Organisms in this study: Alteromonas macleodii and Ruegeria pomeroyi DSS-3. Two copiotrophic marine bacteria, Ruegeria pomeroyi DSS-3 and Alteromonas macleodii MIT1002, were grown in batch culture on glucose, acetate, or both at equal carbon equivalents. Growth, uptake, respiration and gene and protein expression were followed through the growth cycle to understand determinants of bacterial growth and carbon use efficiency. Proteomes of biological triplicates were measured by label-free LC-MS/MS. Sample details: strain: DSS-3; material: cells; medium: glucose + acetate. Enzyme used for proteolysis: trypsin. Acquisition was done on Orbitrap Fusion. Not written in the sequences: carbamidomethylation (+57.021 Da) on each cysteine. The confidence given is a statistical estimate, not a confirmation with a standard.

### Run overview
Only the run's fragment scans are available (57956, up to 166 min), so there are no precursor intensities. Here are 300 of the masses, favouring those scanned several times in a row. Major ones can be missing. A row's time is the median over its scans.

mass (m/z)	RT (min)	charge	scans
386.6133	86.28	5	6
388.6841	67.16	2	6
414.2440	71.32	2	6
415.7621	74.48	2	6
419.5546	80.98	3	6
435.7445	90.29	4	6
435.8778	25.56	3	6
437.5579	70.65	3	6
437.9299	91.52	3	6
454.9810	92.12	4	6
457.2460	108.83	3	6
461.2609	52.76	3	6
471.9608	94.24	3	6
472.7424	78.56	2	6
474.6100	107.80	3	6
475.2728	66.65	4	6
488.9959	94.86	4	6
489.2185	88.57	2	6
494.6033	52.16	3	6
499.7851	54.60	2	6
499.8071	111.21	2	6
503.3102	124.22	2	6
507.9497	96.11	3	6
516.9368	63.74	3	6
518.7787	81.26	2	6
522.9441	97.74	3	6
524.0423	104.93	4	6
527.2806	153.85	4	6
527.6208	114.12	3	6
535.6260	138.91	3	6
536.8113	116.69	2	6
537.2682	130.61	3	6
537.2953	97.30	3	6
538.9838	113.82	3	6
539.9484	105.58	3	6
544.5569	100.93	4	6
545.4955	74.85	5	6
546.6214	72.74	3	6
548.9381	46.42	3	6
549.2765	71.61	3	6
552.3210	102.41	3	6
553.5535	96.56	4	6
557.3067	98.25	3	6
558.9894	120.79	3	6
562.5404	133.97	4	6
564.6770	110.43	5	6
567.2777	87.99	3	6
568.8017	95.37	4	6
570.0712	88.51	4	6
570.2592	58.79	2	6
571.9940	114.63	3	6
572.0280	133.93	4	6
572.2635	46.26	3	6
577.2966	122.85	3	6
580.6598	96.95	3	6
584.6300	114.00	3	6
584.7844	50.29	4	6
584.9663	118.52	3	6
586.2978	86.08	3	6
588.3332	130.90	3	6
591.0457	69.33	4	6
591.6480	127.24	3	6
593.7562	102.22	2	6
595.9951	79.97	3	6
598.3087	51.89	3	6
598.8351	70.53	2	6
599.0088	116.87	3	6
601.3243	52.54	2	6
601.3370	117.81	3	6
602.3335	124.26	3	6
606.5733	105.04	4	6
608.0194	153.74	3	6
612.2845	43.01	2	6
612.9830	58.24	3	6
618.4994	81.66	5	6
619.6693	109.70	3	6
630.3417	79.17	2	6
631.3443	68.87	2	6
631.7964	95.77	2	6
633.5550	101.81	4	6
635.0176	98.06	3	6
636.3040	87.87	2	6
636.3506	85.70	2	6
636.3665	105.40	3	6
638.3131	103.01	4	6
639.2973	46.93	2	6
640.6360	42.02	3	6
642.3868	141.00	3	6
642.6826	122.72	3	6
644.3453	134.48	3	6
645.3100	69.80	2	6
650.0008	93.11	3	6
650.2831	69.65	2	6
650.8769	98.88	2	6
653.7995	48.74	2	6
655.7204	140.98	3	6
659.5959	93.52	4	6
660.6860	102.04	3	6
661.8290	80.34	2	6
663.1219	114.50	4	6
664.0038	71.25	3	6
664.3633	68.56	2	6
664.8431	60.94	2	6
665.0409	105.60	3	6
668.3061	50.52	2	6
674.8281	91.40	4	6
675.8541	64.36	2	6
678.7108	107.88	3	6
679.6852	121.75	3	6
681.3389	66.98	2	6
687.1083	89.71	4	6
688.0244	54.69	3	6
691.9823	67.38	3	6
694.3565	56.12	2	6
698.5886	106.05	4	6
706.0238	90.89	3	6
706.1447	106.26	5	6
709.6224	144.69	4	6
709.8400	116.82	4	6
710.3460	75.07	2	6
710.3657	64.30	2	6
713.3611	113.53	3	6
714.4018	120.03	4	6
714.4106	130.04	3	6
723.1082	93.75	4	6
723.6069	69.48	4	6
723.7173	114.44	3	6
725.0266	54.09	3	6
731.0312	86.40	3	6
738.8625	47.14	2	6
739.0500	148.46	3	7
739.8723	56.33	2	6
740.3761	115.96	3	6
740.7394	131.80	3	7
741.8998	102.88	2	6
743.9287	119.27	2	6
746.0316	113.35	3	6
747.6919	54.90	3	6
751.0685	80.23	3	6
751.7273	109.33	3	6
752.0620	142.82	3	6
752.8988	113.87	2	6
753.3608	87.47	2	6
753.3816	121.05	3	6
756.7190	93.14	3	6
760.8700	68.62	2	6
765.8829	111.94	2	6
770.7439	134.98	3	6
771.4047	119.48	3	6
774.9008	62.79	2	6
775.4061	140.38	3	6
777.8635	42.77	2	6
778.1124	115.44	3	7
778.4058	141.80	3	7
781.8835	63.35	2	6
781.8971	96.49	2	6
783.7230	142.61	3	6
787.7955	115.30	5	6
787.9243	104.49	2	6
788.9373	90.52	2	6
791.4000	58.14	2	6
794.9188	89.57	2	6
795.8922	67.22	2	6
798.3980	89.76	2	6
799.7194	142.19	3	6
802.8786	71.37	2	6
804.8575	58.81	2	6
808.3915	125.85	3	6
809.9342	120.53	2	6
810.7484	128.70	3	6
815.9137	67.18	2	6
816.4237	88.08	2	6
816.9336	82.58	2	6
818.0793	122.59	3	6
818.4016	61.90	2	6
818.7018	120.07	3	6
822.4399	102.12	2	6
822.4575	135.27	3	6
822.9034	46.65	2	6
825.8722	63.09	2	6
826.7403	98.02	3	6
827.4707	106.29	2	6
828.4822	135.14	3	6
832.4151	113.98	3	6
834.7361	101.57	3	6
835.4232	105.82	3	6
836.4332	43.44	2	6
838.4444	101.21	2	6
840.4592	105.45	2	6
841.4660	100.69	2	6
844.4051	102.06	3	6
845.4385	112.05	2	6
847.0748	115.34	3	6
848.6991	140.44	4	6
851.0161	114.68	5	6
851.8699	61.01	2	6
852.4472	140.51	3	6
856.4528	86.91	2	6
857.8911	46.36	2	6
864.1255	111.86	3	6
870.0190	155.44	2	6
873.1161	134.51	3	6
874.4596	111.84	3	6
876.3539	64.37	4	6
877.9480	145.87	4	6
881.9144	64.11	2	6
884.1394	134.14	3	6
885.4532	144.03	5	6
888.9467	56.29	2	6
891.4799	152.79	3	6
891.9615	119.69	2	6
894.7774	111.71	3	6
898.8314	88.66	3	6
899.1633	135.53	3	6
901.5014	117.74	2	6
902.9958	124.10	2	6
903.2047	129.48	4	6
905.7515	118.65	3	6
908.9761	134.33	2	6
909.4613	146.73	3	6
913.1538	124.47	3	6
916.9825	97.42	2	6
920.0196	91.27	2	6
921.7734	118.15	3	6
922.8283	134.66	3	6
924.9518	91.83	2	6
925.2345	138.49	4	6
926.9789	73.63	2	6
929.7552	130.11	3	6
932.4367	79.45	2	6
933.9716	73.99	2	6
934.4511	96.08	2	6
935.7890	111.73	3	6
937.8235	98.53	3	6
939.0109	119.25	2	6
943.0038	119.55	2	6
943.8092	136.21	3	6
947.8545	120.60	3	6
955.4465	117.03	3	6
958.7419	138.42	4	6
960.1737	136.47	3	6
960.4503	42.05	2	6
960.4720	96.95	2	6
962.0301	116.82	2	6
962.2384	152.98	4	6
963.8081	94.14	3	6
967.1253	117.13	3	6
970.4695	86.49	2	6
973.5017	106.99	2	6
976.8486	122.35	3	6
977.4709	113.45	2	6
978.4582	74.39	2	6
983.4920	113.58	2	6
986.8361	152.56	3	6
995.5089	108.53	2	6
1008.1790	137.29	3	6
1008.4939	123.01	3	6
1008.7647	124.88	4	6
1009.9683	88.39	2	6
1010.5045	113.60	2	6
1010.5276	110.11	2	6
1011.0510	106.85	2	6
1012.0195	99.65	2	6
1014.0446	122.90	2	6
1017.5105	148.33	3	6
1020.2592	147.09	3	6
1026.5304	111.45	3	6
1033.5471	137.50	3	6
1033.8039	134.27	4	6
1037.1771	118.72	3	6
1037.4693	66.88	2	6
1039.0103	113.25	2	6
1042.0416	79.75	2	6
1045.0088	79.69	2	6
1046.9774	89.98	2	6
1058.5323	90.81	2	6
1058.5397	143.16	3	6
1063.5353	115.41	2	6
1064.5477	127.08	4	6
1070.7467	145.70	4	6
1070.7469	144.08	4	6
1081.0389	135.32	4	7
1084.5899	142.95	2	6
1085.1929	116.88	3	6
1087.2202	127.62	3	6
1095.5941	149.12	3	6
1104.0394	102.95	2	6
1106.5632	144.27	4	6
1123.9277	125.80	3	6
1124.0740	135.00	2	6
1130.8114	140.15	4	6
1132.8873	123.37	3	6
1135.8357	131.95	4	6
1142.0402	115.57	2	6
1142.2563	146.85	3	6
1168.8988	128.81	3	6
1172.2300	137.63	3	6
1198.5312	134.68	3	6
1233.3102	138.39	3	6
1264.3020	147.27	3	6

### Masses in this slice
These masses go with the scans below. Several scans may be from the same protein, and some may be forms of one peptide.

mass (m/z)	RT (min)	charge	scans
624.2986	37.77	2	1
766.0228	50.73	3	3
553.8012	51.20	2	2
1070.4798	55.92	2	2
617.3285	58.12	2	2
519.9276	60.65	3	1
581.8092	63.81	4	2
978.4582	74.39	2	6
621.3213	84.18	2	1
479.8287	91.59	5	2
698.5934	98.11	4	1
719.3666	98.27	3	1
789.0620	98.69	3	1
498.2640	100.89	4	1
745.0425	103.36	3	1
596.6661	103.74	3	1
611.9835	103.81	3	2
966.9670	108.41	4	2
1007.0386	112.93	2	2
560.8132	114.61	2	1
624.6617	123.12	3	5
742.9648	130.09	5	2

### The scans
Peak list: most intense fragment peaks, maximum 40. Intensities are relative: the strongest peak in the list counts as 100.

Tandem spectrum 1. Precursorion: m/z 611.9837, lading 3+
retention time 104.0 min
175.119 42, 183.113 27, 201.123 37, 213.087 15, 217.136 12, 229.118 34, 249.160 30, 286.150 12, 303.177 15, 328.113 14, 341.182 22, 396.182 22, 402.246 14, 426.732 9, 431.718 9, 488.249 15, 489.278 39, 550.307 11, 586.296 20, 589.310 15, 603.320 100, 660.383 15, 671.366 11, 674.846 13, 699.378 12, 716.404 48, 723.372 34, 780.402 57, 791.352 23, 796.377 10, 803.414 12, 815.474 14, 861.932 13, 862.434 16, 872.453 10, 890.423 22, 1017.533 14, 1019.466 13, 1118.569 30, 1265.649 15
Putative peptide: LDPDKFTSDVLNSVQR (almost certain)
Protein: Uncharacterized protein (SPO2723, Q5LPX3)
Annotated peaks:
- y5, 603.32
- y6, 716.40
- y1, 175.12
- y4, 489.28
- a2, 201.12
- b2, 229.12
- y10, 1118.57
- internal-PDK, 341.18
- y5-NH3, 586.30
- y11, 1265.65
- internal-DP, 213.09
- y2, 303.18
- internal-PDKF, 488.25
- internal-DPD, 328.11
- y3, 402.25
- y7, 815.47
- y9, 1017.53
- b9, 1019.47
- y2-NH3, 286.15
- y14++, 803.41
- y6-NH3, 699.38

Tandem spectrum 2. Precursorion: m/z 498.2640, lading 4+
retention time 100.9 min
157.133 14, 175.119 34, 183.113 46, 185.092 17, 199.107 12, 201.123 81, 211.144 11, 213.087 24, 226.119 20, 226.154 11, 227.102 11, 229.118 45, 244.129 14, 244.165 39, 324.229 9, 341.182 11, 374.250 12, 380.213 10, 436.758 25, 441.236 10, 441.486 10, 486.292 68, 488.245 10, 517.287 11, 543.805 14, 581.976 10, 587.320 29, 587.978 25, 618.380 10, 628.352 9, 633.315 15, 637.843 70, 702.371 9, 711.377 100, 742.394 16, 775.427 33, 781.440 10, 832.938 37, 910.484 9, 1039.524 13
Putative peptide: LDPDKFTSDVLNSVQRR (almost certain)
Protein: Uncharacterized protein (SPO2723, Q5LPX3)
Annotated peaks:
- y12++, 711.38
- a2, 201.12
- y11++, 637.84
- y8++, 486.29
- b2, 229.12
- y14++, 832.94
- y1, 175.12
- y13++, 775.43
- y10++, 587.32
- y7++, 436.76
- y15+++, 587.98
- internal-DP, 213.09
- internal-DP-CO, 185.09
- y6-NH3, 742.39
- y9++, 543.81
- internal-DK, 244.13
- y13+++, 517.29
- internal-PDK, 341.18
- y15++++, 441.24
- y15++++ isotope, 441.49
- y6++, 380.21
- y12-H2O++, 702.37
- y5-NH3, 628.35
Apparently also in the isolation window: KFPLLEPEEEYMLAKR (4+), giving y3 374.25, y6 781.44, y7 910.48, y8 1039.52

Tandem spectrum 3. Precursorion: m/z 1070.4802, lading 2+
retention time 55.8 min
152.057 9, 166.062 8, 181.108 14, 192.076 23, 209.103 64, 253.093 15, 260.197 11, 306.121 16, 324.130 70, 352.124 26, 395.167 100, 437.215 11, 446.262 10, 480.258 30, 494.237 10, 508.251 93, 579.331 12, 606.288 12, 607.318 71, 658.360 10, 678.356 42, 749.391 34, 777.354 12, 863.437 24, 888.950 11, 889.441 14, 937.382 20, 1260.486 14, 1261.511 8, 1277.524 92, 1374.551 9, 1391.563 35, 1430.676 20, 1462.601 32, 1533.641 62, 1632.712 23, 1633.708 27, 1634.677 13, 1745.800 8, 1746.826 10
Putative peptide: AHDALVAANPNECGNCGELK (almost certain)
Protein: Large ribosomal subunit protein bL32 (rpmF, Q5LQJ7)
Annotated peaks:
- b4, 395.17
- b5, 508.25
- y11, 1277.52
- b6, 607.32
- b3, 324.13
- b2, 209.10
- y14, 1533.64
- b7, 678.36
- y12, 1391.56
- b8, 749.39
- y13, 1462.60
- a5, 480.26
- y15 isotope, 1633.71
- b9, 863.44
- y15, 1632.71
- y8, 937.38
- b3-H2O, 306.12
- internal-HD, 253.09
- a2, 181.11
- y11-NH3, 1260.49
- y5, 606.29
- y7, 777.35
- y2, 260.20
- internal-HDAL, 437.22
- y4, 446.26
- y12-NH3, 1374.55
- y16, 1745.80

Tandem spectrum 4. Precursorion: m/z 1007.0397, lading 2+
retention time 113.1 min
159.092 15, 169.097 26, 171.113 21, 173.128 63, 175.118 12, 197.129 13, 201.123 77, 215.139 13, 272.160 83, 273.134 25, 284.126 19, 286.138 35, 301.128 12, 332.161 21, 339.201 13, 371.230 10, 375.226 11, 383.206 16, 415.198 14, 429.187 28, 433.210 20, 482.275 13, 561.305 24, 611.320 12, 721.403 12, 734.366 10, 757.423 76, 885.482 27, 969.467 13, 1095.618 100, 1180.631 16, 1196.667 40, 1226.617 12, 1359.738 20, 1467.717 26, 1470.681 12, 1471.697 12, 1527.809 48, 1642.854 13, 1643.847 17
Putative peptide: SIAVDPAYTPLGAPVWVEK (almost certain)
Protein: peptidoglycan lytic exotransglycosylase (SPO3885, Q5LLN7)
Annotated peaks:
- y10, 1095.62
- b3, 272.16
- b2, 201.12
- y6, 757.42
- a2, 173.13
- y14, 1527.81
- y11, 1196.67
- internal-AVD, 286.14
- y8, 885.48
- internal-PA, 169.10
- y4, 561.31
- internal-PAY, 332.16
- internal-AV, 171.11
- internal-PAYT, 433.21
- y12, 1359.74
- internal-DPA, 284.13
- y15 isotope, 1643.85
- internal-PVW, 383.21
- Imm-W, 159.09
- internal-WVE, 415.20
- internal-PV, 197.13
- internal-PLGA, 339.20
- internal-PVWV, 482.28
- y15, 1642.85
- internal-PVWVE, 611.32
- y3, 375.23
- b4, 371.23

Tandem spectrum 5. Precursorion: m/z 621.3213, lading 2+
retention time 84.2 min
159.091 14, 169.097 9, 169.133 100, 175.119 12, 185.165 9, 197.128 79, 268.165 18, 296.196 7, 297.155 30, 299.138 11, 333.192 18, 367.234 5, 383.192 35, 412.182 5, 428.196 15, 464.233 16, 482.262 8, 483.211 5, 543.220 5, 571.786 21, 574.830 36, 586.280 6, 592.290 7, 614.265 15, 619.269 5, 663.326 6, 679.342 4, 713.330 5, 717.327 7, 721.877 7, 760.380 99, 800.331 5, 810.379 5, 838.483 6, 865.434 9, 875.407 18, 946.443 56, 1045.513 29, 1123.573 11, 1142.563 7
Putative peptide: VPVADPAQMWK (almost certain)
Protein: Uncharacterized protein (SPO2723, Q5LPX3)
Annotated peaks:
- a2, 169.13
- y6, 760.38
- b2, 197.13
- y8, 946.44
- internal-PVAD, 383.19
- internal-PAQ, 297.16
- y9, 1045.51
- y10++, 571.79
- internal-PVA, 268.17
- y7, 875.41
- y2, 333.19
- y3, 464.23
- internal-PAQM, 428.20
- Imm-W, 159.09
- internal-PA, 169.10
- b5, 482.26
- y4, 592.29
- b3, 296.20
- y10, 1142.56
- y5, 663.33
- b4, 367.23
- internal-DPAQ, 412.18

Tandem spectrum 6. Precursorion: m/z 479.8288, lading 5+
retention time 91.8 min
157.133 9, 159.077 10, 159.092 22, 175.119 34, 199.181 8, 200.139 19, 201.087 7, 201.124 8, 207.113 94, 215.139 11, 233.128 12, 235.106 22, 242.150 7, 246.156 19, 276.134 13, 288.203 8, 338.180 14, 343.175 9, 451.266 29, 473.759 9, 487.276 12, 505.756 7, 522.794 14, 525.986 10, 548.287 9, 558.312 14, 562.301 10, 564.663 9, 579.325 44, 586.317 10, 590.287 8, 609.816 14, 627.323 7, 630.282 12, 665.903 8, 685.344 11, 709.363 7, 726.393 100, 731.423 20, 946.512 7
Putative peptide: IEDAWDEHFKNPEVHELMR (about even)
Protein: Uncharacterized protein (SPO2723, Q5LPX3), if the peptide is right
Annotated peaks:
- y1, 175.12
- Imm-W, 159.09
- a2, 215.14
- y5, 685.34
- y4, 548.29
- y5++, 343.18
- y8++, 505.76

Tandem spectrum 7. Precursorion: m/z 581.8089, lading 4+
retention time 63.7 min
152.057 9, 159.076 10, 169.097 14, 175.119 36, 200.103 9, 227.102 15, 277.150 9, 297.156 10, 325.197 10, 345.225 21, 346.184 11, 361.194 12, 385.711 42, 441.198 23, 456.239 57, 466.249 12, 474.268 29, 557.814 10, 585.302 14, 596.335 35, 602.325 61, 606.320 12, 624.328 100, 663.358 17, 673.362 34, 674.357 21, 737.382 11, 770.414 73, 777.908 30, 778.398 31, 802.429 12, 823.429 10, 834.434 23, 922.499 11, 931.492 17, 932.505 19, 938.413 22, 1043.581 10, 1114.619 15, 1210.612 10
Putative peptide: RPAMPAPPPKAPEVDPAQEAVR (almost certain)
Protein: Type-4 uracil-DNA glycosylase (udgA, Q5LX74)
Annotated peaks:
- b6, 624.33
- y7, 770.41
- y5, 602.33
- b4, 456.24
- y7++, 385.71
- y1, 175.12
- a6, 596.34
- y6, 673.36
- b15++, 777.91
- y4, 474.27
- internal-PEVD, 441.20
- y3, 345.23
- internal-PE, 227.10
- b11, 1114.62
- internal-PA, 169.10
- y5-NH3, 585.30
- y15++, 802.43
- b7++, 361.19
- b6-H2O, 606.32
- b3, 325.20
- b11++, 557.81
- internal-PAQ, 297.16
- b10, 1043.58
- y11, 1210.61
- b5++, 277.15
- internal-AQ, 200.10

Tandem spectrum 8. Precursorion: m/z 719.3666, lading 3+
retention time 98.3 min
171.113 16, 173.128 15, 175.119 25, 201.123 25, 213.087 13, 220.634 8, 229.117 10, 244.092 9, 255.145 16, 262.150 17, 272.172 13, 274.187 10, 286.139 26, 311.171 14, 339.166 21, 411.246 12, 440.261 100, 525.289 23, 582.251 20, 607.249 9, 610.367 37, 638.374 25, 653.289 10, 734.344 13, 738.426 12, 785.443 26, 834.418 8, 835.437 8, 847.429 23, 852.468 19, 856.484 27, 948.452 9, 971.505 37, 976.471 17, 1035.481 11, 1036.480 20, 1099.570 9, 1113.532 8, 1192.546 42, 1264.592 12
Putative peptide: no peptide assigned

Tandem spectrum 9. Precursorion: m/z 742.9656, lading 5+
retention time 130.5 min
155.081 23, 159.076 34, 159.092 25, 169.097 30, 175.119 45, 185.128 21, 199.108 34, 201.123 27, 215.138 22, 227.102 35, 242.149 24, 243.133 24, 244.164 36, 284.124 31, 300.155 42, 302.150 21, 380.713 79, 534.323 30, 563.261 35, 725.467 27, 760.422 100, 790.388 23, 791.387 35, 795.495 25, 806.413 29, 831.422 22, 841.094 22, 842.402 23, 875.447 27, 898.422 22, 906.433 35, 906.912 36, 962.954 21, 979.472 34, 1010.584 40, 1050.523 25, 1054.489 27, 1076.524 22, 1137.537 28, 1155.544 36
Putative peptide: unknown

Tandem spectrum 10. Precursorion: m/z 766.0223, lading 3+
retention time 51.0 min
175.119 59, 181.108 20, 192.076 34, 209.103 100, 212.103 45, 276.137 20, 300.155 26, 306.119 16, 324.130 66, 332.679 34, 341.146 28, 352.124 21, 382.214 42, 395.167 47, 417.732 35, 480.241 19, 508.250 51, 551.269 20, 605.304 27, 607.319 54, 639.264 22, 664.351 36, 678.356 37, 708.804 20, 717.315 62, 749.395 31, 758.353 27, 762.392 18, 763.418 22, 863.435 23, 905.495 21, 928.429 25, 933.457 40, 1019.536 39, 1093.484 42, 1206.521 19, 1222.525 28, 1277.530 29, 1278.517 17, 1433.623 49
Putative peptide: no reliable match

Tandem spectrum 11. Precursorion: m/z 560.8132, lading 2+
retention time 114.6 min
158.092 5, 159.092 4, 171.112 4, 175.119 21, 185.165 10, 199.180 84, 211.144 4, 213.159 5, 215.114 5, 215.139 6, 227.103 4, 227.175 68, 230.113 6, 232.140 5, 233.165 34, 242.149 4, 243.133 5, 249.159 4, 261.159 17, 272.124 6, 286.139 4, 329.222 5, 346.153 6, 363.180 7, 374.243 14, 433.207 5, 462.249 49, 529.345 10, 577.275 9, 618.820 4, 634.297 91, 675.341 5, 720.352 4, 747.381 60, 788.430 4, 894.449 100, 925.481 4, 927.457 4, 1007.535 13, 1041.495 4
Putative peptide: ILFLGDVMGR (almost certain)
Protein: Ser/Thr protein phosphatase family protein (SPO2953, Q5LP95)
Annotated peaks:
- y8, 894.45
- y6, 634.30
- a2, 199.18
- b2, 227.18
- y7, 747.38
- y4, 462.25
- internal-LF-CO, 233.17
- y1, 175.12
- internal-LF, 261.16
- b3, 374.24
- y9, 1007.54
- y5, 577.28
- y3, 363.18
- internal-GDV, 272.12
- y3-NH3, 346.15
- y1-NH3, 158.09
- internal-FLGD, 433.21
- y2-NH3, 215.11
- y2, 232.14
- internal-LGD, 286.14
- internal-LG, 171.11

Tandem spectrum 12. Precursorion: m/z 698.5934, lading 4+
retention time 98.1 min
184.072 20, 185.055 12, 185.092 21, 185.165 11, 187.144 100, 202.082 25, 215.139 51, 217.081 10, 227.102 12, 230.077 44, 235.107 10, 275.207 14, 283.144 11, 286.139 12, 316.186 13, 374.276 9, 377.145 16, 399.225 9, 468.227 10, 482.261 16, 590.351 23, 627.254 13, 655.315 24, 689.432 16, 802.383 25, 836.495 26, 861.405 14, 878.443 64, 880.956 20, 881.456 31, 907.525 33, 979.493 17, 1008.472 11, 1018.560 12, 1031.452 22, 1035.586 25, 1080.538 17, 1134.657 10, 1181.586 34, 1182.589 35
Putative peptide: NDFSGRPEQPPSESEVQAFVSEVKK (highly likely)
Protein: Uncharacterized protein (SPO2723, Q5LPX3)
Annotated peaks:
- b2, 230.08
- y8, 907.53
- y16++ isotope, 881.46
- y7, 836.50
- y9, 1035.59
- a2, 202.08
- y5, 590.35
- b9, 1031.45
- y16++, 880.96
- b3, 377.15
- y2, 275.21
- y9-NH3, 1018.56
- y10, 1134.66
- y3, 374.28

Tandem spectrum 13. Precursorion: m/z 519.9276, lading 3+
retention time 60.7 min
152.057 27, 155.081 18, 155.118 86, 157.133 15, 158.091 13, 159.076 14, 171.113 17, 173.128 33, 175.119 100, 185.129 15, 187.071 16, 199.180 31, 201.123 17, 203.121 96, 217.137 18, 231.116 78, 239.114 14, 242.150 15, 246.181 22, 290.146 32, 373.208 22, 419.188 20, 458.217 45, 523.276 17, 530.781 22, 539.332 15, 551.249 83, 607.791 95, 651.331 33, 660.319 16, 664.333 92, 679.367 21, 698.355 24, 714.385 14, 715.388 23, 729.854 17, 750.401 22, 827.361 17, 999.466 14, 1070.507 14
Putative peptide: VMIIGEAPGRDEDR (almost certain)
Protein: Type-4 uracil-DNA glycosylase (udgA, Q5LX74)
Annotated peaks:
- y1, 175.12
- a2, 203.12
- y11++, 607.79
- y12++, 664.33
- y10++, 551.25
- b2, 231.12
- y8++, 458.22
- y2, 290.15
- y3, 419.19
- internal-PG, 155.08
- y13++, 729.85
- internal-IG, 171.11
- y7-NH3, 827.36
- internal-GE, 187.07
- internal-GE-CO, 159.08
- b7, 714.39
- y1-NH3, 158.09

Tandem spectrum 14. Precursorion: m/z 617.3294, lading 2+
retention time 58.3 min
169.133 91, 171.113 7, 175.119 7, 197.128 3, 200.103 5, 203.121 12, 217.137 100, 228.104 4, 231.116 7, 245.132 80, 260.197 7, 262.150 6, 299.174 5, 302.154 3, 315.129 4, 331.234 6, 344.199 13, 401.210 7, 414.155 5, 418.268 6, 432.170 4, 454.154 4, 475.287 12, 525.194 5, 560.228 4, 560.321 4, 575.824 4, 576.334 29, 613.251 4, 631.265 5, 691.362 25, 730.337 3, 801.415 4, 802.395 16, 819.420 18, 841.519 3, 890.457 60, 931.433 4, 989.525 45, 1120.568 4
Putative peptide: LMVAQDTGSAIK (almost certain)
Protein: peptidoglycan lytic exotransglycosylase (SPO3885, Q5LLN7)
Annotated peaks:
- a2, 217.14
- b2, 245.13
- y9, 890.46
- y10, 989.53
- y6, 576.33
- y7, 691.36
- y8, 819.42
- y8-NH3, 802.40
- b3, 344.20
- internal-MV-CO, 203.12
- y5, 475.29
- internal-VA, 171.11
- y8-H2O++, 401.21
- y2, 260.20
- internal-MV, 231.12
- y4, 418.27
- y3, 331.23
- internal-AQ, 200.10
- internal-VAQ, 299.17
- y8-H2O, 801.42
- y11, 1120.57
- internal-AQD, 315.13
- internal-MVA, 302.15

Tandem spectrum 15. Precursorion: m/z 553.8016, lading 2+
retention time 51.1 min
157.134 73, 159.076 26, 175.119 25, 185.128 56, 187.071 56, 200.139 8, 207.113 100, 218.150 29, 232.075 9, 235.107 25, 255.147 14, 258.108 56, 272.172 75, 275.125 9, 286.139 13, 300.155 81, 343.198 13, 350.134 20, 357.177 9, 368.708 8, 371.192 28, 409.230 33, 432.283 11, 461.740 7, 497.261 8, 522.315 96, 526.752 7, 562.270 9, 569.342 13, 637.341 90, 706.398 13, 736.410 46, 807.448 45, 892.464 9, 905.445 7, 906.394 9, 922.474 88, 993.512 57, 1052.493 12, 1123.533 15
Putative peptide: IADAVDLHPR (almost certain)
Protein: Uncharacterized protein (SPO2723, Q5LPX3)
Annotated peaks:
- y4, 522.32
- y5, 637.34
- y8, 922.47
- b3, 300.16
- y2, 272.17
- a2, 157.13
- y9, 993.51
- internal-AD, 187.07
- internal-ADA, 258.11
- b2, 185.13
- y6, 736.41
- y7, 807.45
- y3, 409.23
- b4, 371.19
- internal-AD-CO, 159.08
- y1, 175.12
- y2-NH3, 255.15
- a4, 343.20
- internal-DAV, 286.14
- internal-ADAV, 357.18
- y6++, 368.71
- y9++, 497.26
- y8++, 461.74
- y8-NH3, 905.45
Apparently also in the isolation window: YADALACADHHTIAK (3+), giving y2 218.15, b2 235.11, b3 350.13, y4 432.28, y5 569.34, y6 706.40, y8 892.46, y9 1052.49, y10 1123.53

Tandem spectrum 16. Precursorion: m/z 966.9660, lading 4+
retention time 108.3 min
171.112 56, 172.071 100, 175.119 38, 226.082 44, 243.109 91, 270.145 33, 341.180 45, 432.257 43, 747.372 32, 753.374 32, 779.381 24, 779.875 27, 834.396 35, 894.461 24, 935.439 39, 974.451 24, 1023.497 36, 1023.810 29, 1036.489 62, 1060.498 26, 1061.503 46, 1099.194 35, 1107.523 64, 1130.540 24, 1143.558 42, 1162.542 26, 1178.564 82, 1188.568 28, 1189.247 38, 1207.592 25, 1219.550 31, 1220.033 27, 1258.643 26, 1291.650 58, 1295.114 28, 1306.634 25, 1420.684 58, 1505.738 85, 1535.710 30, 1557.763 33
Putative peptide: no reliable match

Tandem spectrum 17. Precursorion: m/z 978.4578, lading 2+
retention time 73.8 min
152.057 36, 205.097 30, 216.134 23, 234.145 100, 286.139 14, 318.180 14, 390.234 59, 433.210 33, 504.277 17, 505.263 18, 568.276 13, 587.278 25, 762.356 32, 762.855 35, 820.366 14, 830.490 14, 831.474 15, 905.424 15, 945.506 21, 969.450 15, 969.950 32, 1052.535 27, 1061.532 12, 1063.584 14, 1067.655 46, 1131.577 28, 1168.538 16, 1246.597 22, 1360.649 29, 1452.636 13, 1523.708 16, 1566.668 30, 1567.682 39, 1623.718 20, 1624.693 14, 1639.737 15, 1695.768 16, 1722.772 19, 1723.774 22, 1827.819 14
Putative peptide: none found

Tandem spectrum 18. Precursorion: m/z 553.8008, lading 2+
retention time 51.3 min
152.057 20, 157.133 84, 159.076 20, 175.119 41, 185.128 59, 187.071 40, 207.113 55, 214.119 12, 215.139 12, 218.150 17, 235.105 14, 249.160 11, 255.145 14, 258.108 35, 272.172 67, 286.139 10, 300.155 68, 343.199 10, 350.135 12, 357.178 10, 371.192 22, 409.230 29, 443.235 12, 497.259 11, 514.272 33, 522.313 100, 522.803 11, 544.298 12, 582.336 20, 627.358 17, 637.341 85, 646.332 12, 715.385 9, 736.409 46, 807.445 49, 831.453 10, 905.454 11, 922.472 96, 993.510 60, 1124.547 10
The same precursor as scan 15 and at about the same time. Shared peaks include that scan's y3, y4, y5, y6, y7, y8, y9 and y9++.
Putative peptide: IADAVDLHPR (almost certain)
Protein: Uncharacterized protein (SPO2723, Q5LPX3)
Annotated peaks:
- y4, 522.31
- y8, 922.47
- y5, 637.34
- a2, 157.13
- b3, 300.16
- y2, 272.17
- y9, 993.51
- b2, 185.13
- y7, 807.45
- y6, 736.41
- y1, 175.12
- internal-AD, 187.07
- internal-ADA, 258.11
- y3, 409.23
- b4, 371.19
- internal-AD-CO, 159.08
- y2-NH3, 255.15
- y9++, 497.26
- y8-NH3, 905.45
- internal-DAV, 286.14
- internal-ADAV, 357.18
- a4, 343.20

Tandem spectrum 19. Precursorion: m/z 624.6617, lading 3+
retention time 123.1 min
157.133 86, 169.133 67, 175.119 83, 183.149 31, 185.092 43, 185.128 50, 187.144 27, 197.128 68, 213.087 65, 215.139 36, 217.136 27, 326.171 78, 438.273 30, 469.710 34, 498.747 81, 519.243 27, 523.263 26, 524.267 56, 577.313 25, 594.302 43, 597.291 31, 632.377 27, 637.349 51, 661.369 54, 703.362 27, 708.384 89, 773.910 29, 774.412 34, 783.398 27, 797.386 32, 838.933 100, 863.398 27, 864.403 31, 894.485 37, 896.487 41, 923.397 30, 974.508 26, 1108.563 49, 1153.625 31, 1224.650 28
Putative peptide: DPLPVEIGMMKPFLER (highly likely)
Protein: Type-4 uracil-DNA glycosylase (udgA, Q5LX74)
Annotated peaks:
- y1, 175.12
- b3, 326.17
- b2, 213.09
- y5, 661.37
- y9, 1108.56
- a2, 185.09
- y13++ isotope, 774.41
- y13++, 773.91
Apparently also in the isolation window: ALFANMAGSLIEHEQIK (3+), giving b2 185.13, y6 783.40, y7 896.49, y10 1153.63, y11 1224.65

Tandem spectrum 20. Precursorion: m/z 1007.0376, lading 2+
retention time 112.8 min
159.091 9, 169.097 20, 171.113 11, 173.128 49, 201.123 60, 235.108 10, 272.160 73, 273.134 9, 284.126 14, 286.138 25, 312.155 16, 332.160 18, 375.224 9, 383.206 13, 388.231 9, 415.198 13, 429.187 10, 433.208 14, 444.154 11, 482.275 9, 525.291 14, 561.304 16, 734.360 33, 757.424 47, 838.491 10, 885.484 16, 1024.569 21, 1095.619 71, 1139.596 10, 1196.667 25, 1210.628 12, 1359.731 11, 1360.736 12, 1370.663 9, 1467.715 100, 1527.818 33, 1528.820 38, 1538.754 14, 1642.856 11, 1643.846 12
Same precursor as scan 4 and at about the same time. Recurring here: scan 4's y4, y6, y8, y10, y11, y12, y14 and y15.
Putative peptide: SIAVDPAYTPLGAPVWVEK (almost certain)
Protein: peptidoglycan lytic exotransglycosylase (SPO3885, Q5LLN7)
Annotated peaks:
- b3, 272.16
- y10, 1095.62
- b2, 201.12
- a2, 173.13
- y6, 757.42
- y14 isotope, 1528.82
- y14, 1527.82
- y11, 1196.67
- internal-AVD, 286.14
- internal-PA, 169.10
- internal-PAY, 332.16
- internal-VDP, 312.16
- y8, 885.48
- y4, 561.30
- internal-DPA, 284.13
- internal-PAYT, 433.21
- internal-PVW, 383.21
- internal-WVE, 415.20
- y15 isotope, 1643.85
- y12 isotope, 1360.74
- y12, 1359.73
- internal-AV, 171.11
- y15, 1642.86
- internal-AY, 235.11
- y3, 375.22
- Imm-W, 159.09
- internal-PVWV, 482.28

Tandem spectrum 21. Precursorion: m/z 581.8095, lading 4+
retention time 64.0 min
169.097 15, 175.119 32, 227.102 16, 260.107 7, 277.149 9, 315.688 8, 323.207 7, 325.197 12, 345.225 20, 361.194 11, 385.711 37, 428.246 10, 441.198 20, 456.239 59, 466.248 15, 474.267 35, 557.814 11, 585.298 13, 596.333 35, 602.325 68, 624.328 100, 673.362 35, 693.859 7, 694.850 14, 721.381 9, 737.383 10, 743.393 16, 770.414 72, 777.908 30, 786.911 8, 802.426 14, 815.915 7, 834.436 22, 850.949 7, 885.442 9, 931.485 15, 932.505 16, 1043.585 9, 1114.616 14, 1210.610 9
Same precursor as scan 7 and at about the same time. Recurring here: that scan's y3, y4, y5, y6, y7, y7++, y11 and y15++.
Putative peptide: RPAMPAPPPKAPEVDPAQEAVR (almost certain)
Protein: Type-4 uracil-DNA glycosylase (udgA, Q5LX74)
Annotated peaks:
- b6, 624.33
- y7, 770.41
- y5, 602.33
- b4, 456.24
- y7++, 385.71
- y4, 474.27
- y6, 673.36
- a6, 596.33
- y1, 175.12
- b15++, 777.91
- internal-PEVD, 441.20
- y3, 345.23
- internal-PE, 227.10
- internal-PA, 169.10
- b11, 1114.62
- y15++, 802.43
- y5-NH3, 585.30
- b3, 325.20
- b7++, 361.19
- b11++, 557.81
- a4, 428.25
- b5++, 277.15
- b7, 721.38
- y11, 1210.61
- b10, 1043.59
- y8, 885.44
- internal-PPK, 323.21
- y16++, 850.95

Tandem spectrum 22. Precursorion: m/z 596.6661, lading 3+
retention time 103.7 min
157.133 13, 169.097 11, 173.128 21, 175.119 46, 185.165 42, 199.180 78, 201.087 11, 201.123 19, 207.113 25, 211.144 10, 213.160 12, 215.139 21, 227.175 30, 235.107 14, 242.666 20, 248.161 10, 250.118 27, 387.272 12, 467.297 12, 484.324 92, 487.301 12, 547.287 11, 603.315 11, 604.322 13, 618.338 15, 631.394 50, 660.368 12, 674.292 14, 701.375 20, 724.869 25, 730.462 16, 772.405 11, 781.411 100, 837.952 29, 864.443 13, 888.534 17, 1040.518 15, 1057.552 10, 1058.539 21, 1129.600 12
Putative peptide: LLLCREDGTVFPLVR (almost certain)
Protein: Uncharacterized protein (SPO2723, Q5LPX3)
Annotated peaks:
- y13++, 781.41
- y4, 484.32
- a2, 199.18
- y5, 631.39
- y1, 175.12
- internal-LV-CO, 185.17
- b2, 227.18
- y14++, 837.95
- y12++, 724.87
- internal-TV-CO, 173.13
- b9, 1058.54
- y4++, 242.67
- internal-TV, 201.12
- y8, 888.53
- y6, 730.46
- b9-H2O, 1040.52
- internal-LV, 213.16
- y3, 387.27
- y4-NH3, 467.30
- y13-H2O++, 772.41
- internal-PL, 211.14

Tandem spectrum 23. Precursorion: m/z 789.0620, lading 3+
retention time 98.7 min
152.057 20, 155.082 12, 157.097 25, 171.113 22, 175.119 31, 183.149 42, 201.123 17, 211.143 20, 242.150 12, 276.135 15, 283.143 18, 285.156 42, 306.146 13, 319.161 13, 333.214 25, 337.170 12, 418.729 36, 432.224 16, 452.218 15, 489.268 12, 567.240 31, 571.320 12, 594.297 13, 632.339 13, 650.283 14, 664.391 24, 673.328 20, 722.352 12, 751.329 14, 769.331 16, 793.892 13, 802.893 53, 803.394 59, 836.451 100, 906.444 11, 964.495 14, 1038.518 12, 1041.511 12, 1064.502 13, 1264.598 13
Putative peptide: not identified

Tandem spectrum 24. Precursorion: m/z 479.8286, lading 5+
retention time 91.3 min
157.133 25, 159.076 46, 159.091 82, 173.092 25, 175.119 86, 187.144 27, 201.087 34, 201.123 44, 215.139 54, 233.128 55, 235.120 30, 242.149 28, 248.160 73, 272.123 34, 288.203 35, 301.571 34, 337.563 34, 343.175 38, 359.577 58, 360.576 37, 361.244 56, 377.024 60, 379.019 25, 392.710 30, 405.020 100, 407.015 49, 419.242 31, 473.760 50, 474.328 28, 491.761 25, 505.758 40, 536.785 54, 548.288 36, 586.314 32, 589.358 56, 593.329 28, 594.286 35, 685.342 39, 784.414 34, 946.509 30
Putative peptide: IEDAWDEHFKNPEVHELMR (highly likely)
Protein: Uncharacterized protein (SPO2723, Q5LPX3)
Annotated peaks:
- y1, 175.12
- Imm-W, 159.09
- a2, 215.14
- y8++, 505.76
- y5, 685.34
- y5++, 343.18
- y4, 548.29
- y14+++, 594.29
- y6, 784.41
- y3, 419.24
- y6++, 392.71

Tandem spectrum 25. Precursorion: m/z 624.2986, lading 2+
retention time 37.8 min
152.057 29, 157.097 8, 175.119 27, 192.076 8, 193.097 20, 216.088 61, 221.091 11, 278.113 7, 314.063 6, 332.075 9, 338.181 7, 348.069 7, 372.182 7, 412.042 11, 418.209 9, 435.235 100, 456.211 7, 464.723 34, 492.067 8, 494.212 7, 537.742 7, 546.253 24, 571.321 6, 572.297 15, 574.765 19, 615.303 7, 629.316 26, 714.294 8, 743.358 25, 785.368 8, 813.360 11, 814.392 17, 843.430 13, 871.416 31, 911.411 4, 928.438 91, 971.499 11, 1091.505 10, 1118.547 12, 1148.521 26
Putative peptide: VGYGGANGHPYR (almost certain)
Protein: peptidoglycan lytic exotransglycosylase (SPO3885, Q5LLN7)
Annotated peaks:
- y3, 435.24
- y9, 928.44
- y9++, 464.72
- y8, 871.42
- y1, 175.12
- y11, 1148.52
- y5, 629.32
- y6, 743.36
- y10++, 546.25
- internal-GY-CO, 193.10
- y11++, 574.77
- y7, 814.39
- y4, 572.30
- b9, 813.36
- internal-GY, 221.09
- y10, 1091.51
- y3-NH3, 418.21
- b2, 157.10
- a9, 785.37
- internal-GYG, 278.11
- y2, 338.18
- y6++, 372.18
- y9-NH3++, 456.21
- y10-NH3++, 537.74
- y9-NH3, 911.41

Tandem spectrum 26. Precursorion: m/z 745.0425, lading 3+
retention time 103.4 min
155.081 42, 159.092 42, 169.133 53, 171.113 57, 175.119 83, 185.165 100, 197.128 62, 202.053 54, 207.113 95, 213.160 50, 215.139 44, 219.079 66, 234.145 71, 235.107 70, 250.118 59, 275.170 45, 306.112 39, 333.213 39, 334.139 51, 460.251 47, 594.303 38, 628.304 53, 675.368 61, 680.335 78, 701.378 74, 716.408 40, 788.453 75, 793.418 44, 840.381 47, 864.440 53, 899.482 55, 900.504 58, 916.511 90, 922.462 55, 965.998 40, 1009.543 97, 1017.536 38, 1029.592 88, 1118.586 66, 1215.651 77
Relative to scan 1, this peptide measures about 399.18 Da heavier. The peaks in common include that scan's y1, y6, y9 and y10. Moved by the same mass: that scan's b2 to 628.30 (b5 here).
Putative peptide: DQRLDPDKFTSDVLNSVQR (highly likely)
Protein: Uncharacterized protein (SPO2723, Q5LPX3)
Annotated peaks:
- y1, 175.12
- y10, 1118.59
- b5, 628.30
- b7, 840.38
- y6, 716.41
- y9, 1017.54
Apparently also in the isolation window: GAFGEIQLNDIVSK (2+), giving y2 234.15, y3 333.21, y6 675.37, y7 788.45, y8 916.51, y9 1029.59

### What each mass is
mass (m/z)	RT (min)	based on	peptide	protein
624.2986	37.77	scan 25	VGYGGANGHPYR	peptidoglycan lytic exotransglycosylase (Q5LLN7)
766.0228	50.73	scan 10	not assigned	-
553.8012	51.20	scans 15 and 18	IADAVDLHPR	Uncharacterized protein (Q5LPX3)
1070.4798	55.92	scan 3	AHDALVAANPNECGNCGELK	rpmF
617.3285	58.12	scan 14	LMVAQDTGSAIK	peptidoglycan lytic exotransglycosylase (Q5LLN7)
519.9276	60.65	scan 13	VMIIGEAPGRDEDR	udgA
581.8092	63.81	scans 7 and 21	RPAMPAPPPKAPEVDPAQEAVR	udgA
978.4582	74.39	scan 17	not assigned	-
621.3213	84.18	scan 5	VPVADPAQMWK	Uncharacterized protein (Q5LPX3)
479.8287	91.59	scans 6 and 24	IEDAWDEHFKNPEVHELMR	Uncharacterized protein (Q5LPX3)
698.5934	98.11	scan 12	NDFSGRPEQPPSESEVQAFVSEVKK	Uncharacterized protein (Q5LPX3)
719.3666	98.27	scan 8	not assigned	-
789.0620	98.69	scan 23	not assigned	-
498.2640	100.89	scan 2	LDPDKFTSDVLNSVQRR	Uncharacterized protein (Q5LPX3)
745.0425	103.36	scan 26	DQRLDPDKFTSDVLNSVQR	Uncharacterized protein (Q5LPX3)
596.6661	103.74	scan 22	LLLCREDGTVFPLVR	Uncharacterized protein (Q5LPX3)
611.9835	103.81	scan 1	LDPDKFTSDVLNSVQR	Uncharacterized protein (Q5LPX3)
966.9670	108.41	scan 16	not assigned	-
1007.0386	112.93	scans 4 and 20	SIAVDPAYTPLGAPVWVEK	peptidoglycan lytic exotransglycosylase (Q5LLN7)
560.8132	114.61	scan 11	ILFLGDVMGR	Ser/Thr protein phosphatase family protein (Q5LP95)
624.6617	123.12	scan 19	DPLPVEIGMMKPFLER	udgA
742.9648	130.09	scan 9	not assigned	-

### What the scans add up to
- Scans 1, 2, 5, 12, 15, 18, 22, 24 and 26: 8 peptides of Uncharacterized protein (SPO2723, Q5LPX3). These scans cover residues 161-185, 199-218, 276-290, 361-371, 480-489 and 494-512 of its 518 residues. Scan 6 may belong here too.
- Scans 4, 14, 20 and 25: 3 peptides of peptidoglycan lytic exotransglycosylase (SPO3885, Q5LLN7). These scans cover residues 181-192, 263-281 and 290-301 of its 346 residues.
- Scans 7, 13, 19 and 21: 3 peptides of Type-4 uracil-DNA glycosylase (udgA, Q5LX74). These scans cover residues 53-74, 115-128 and 171-186 of its 261 residues.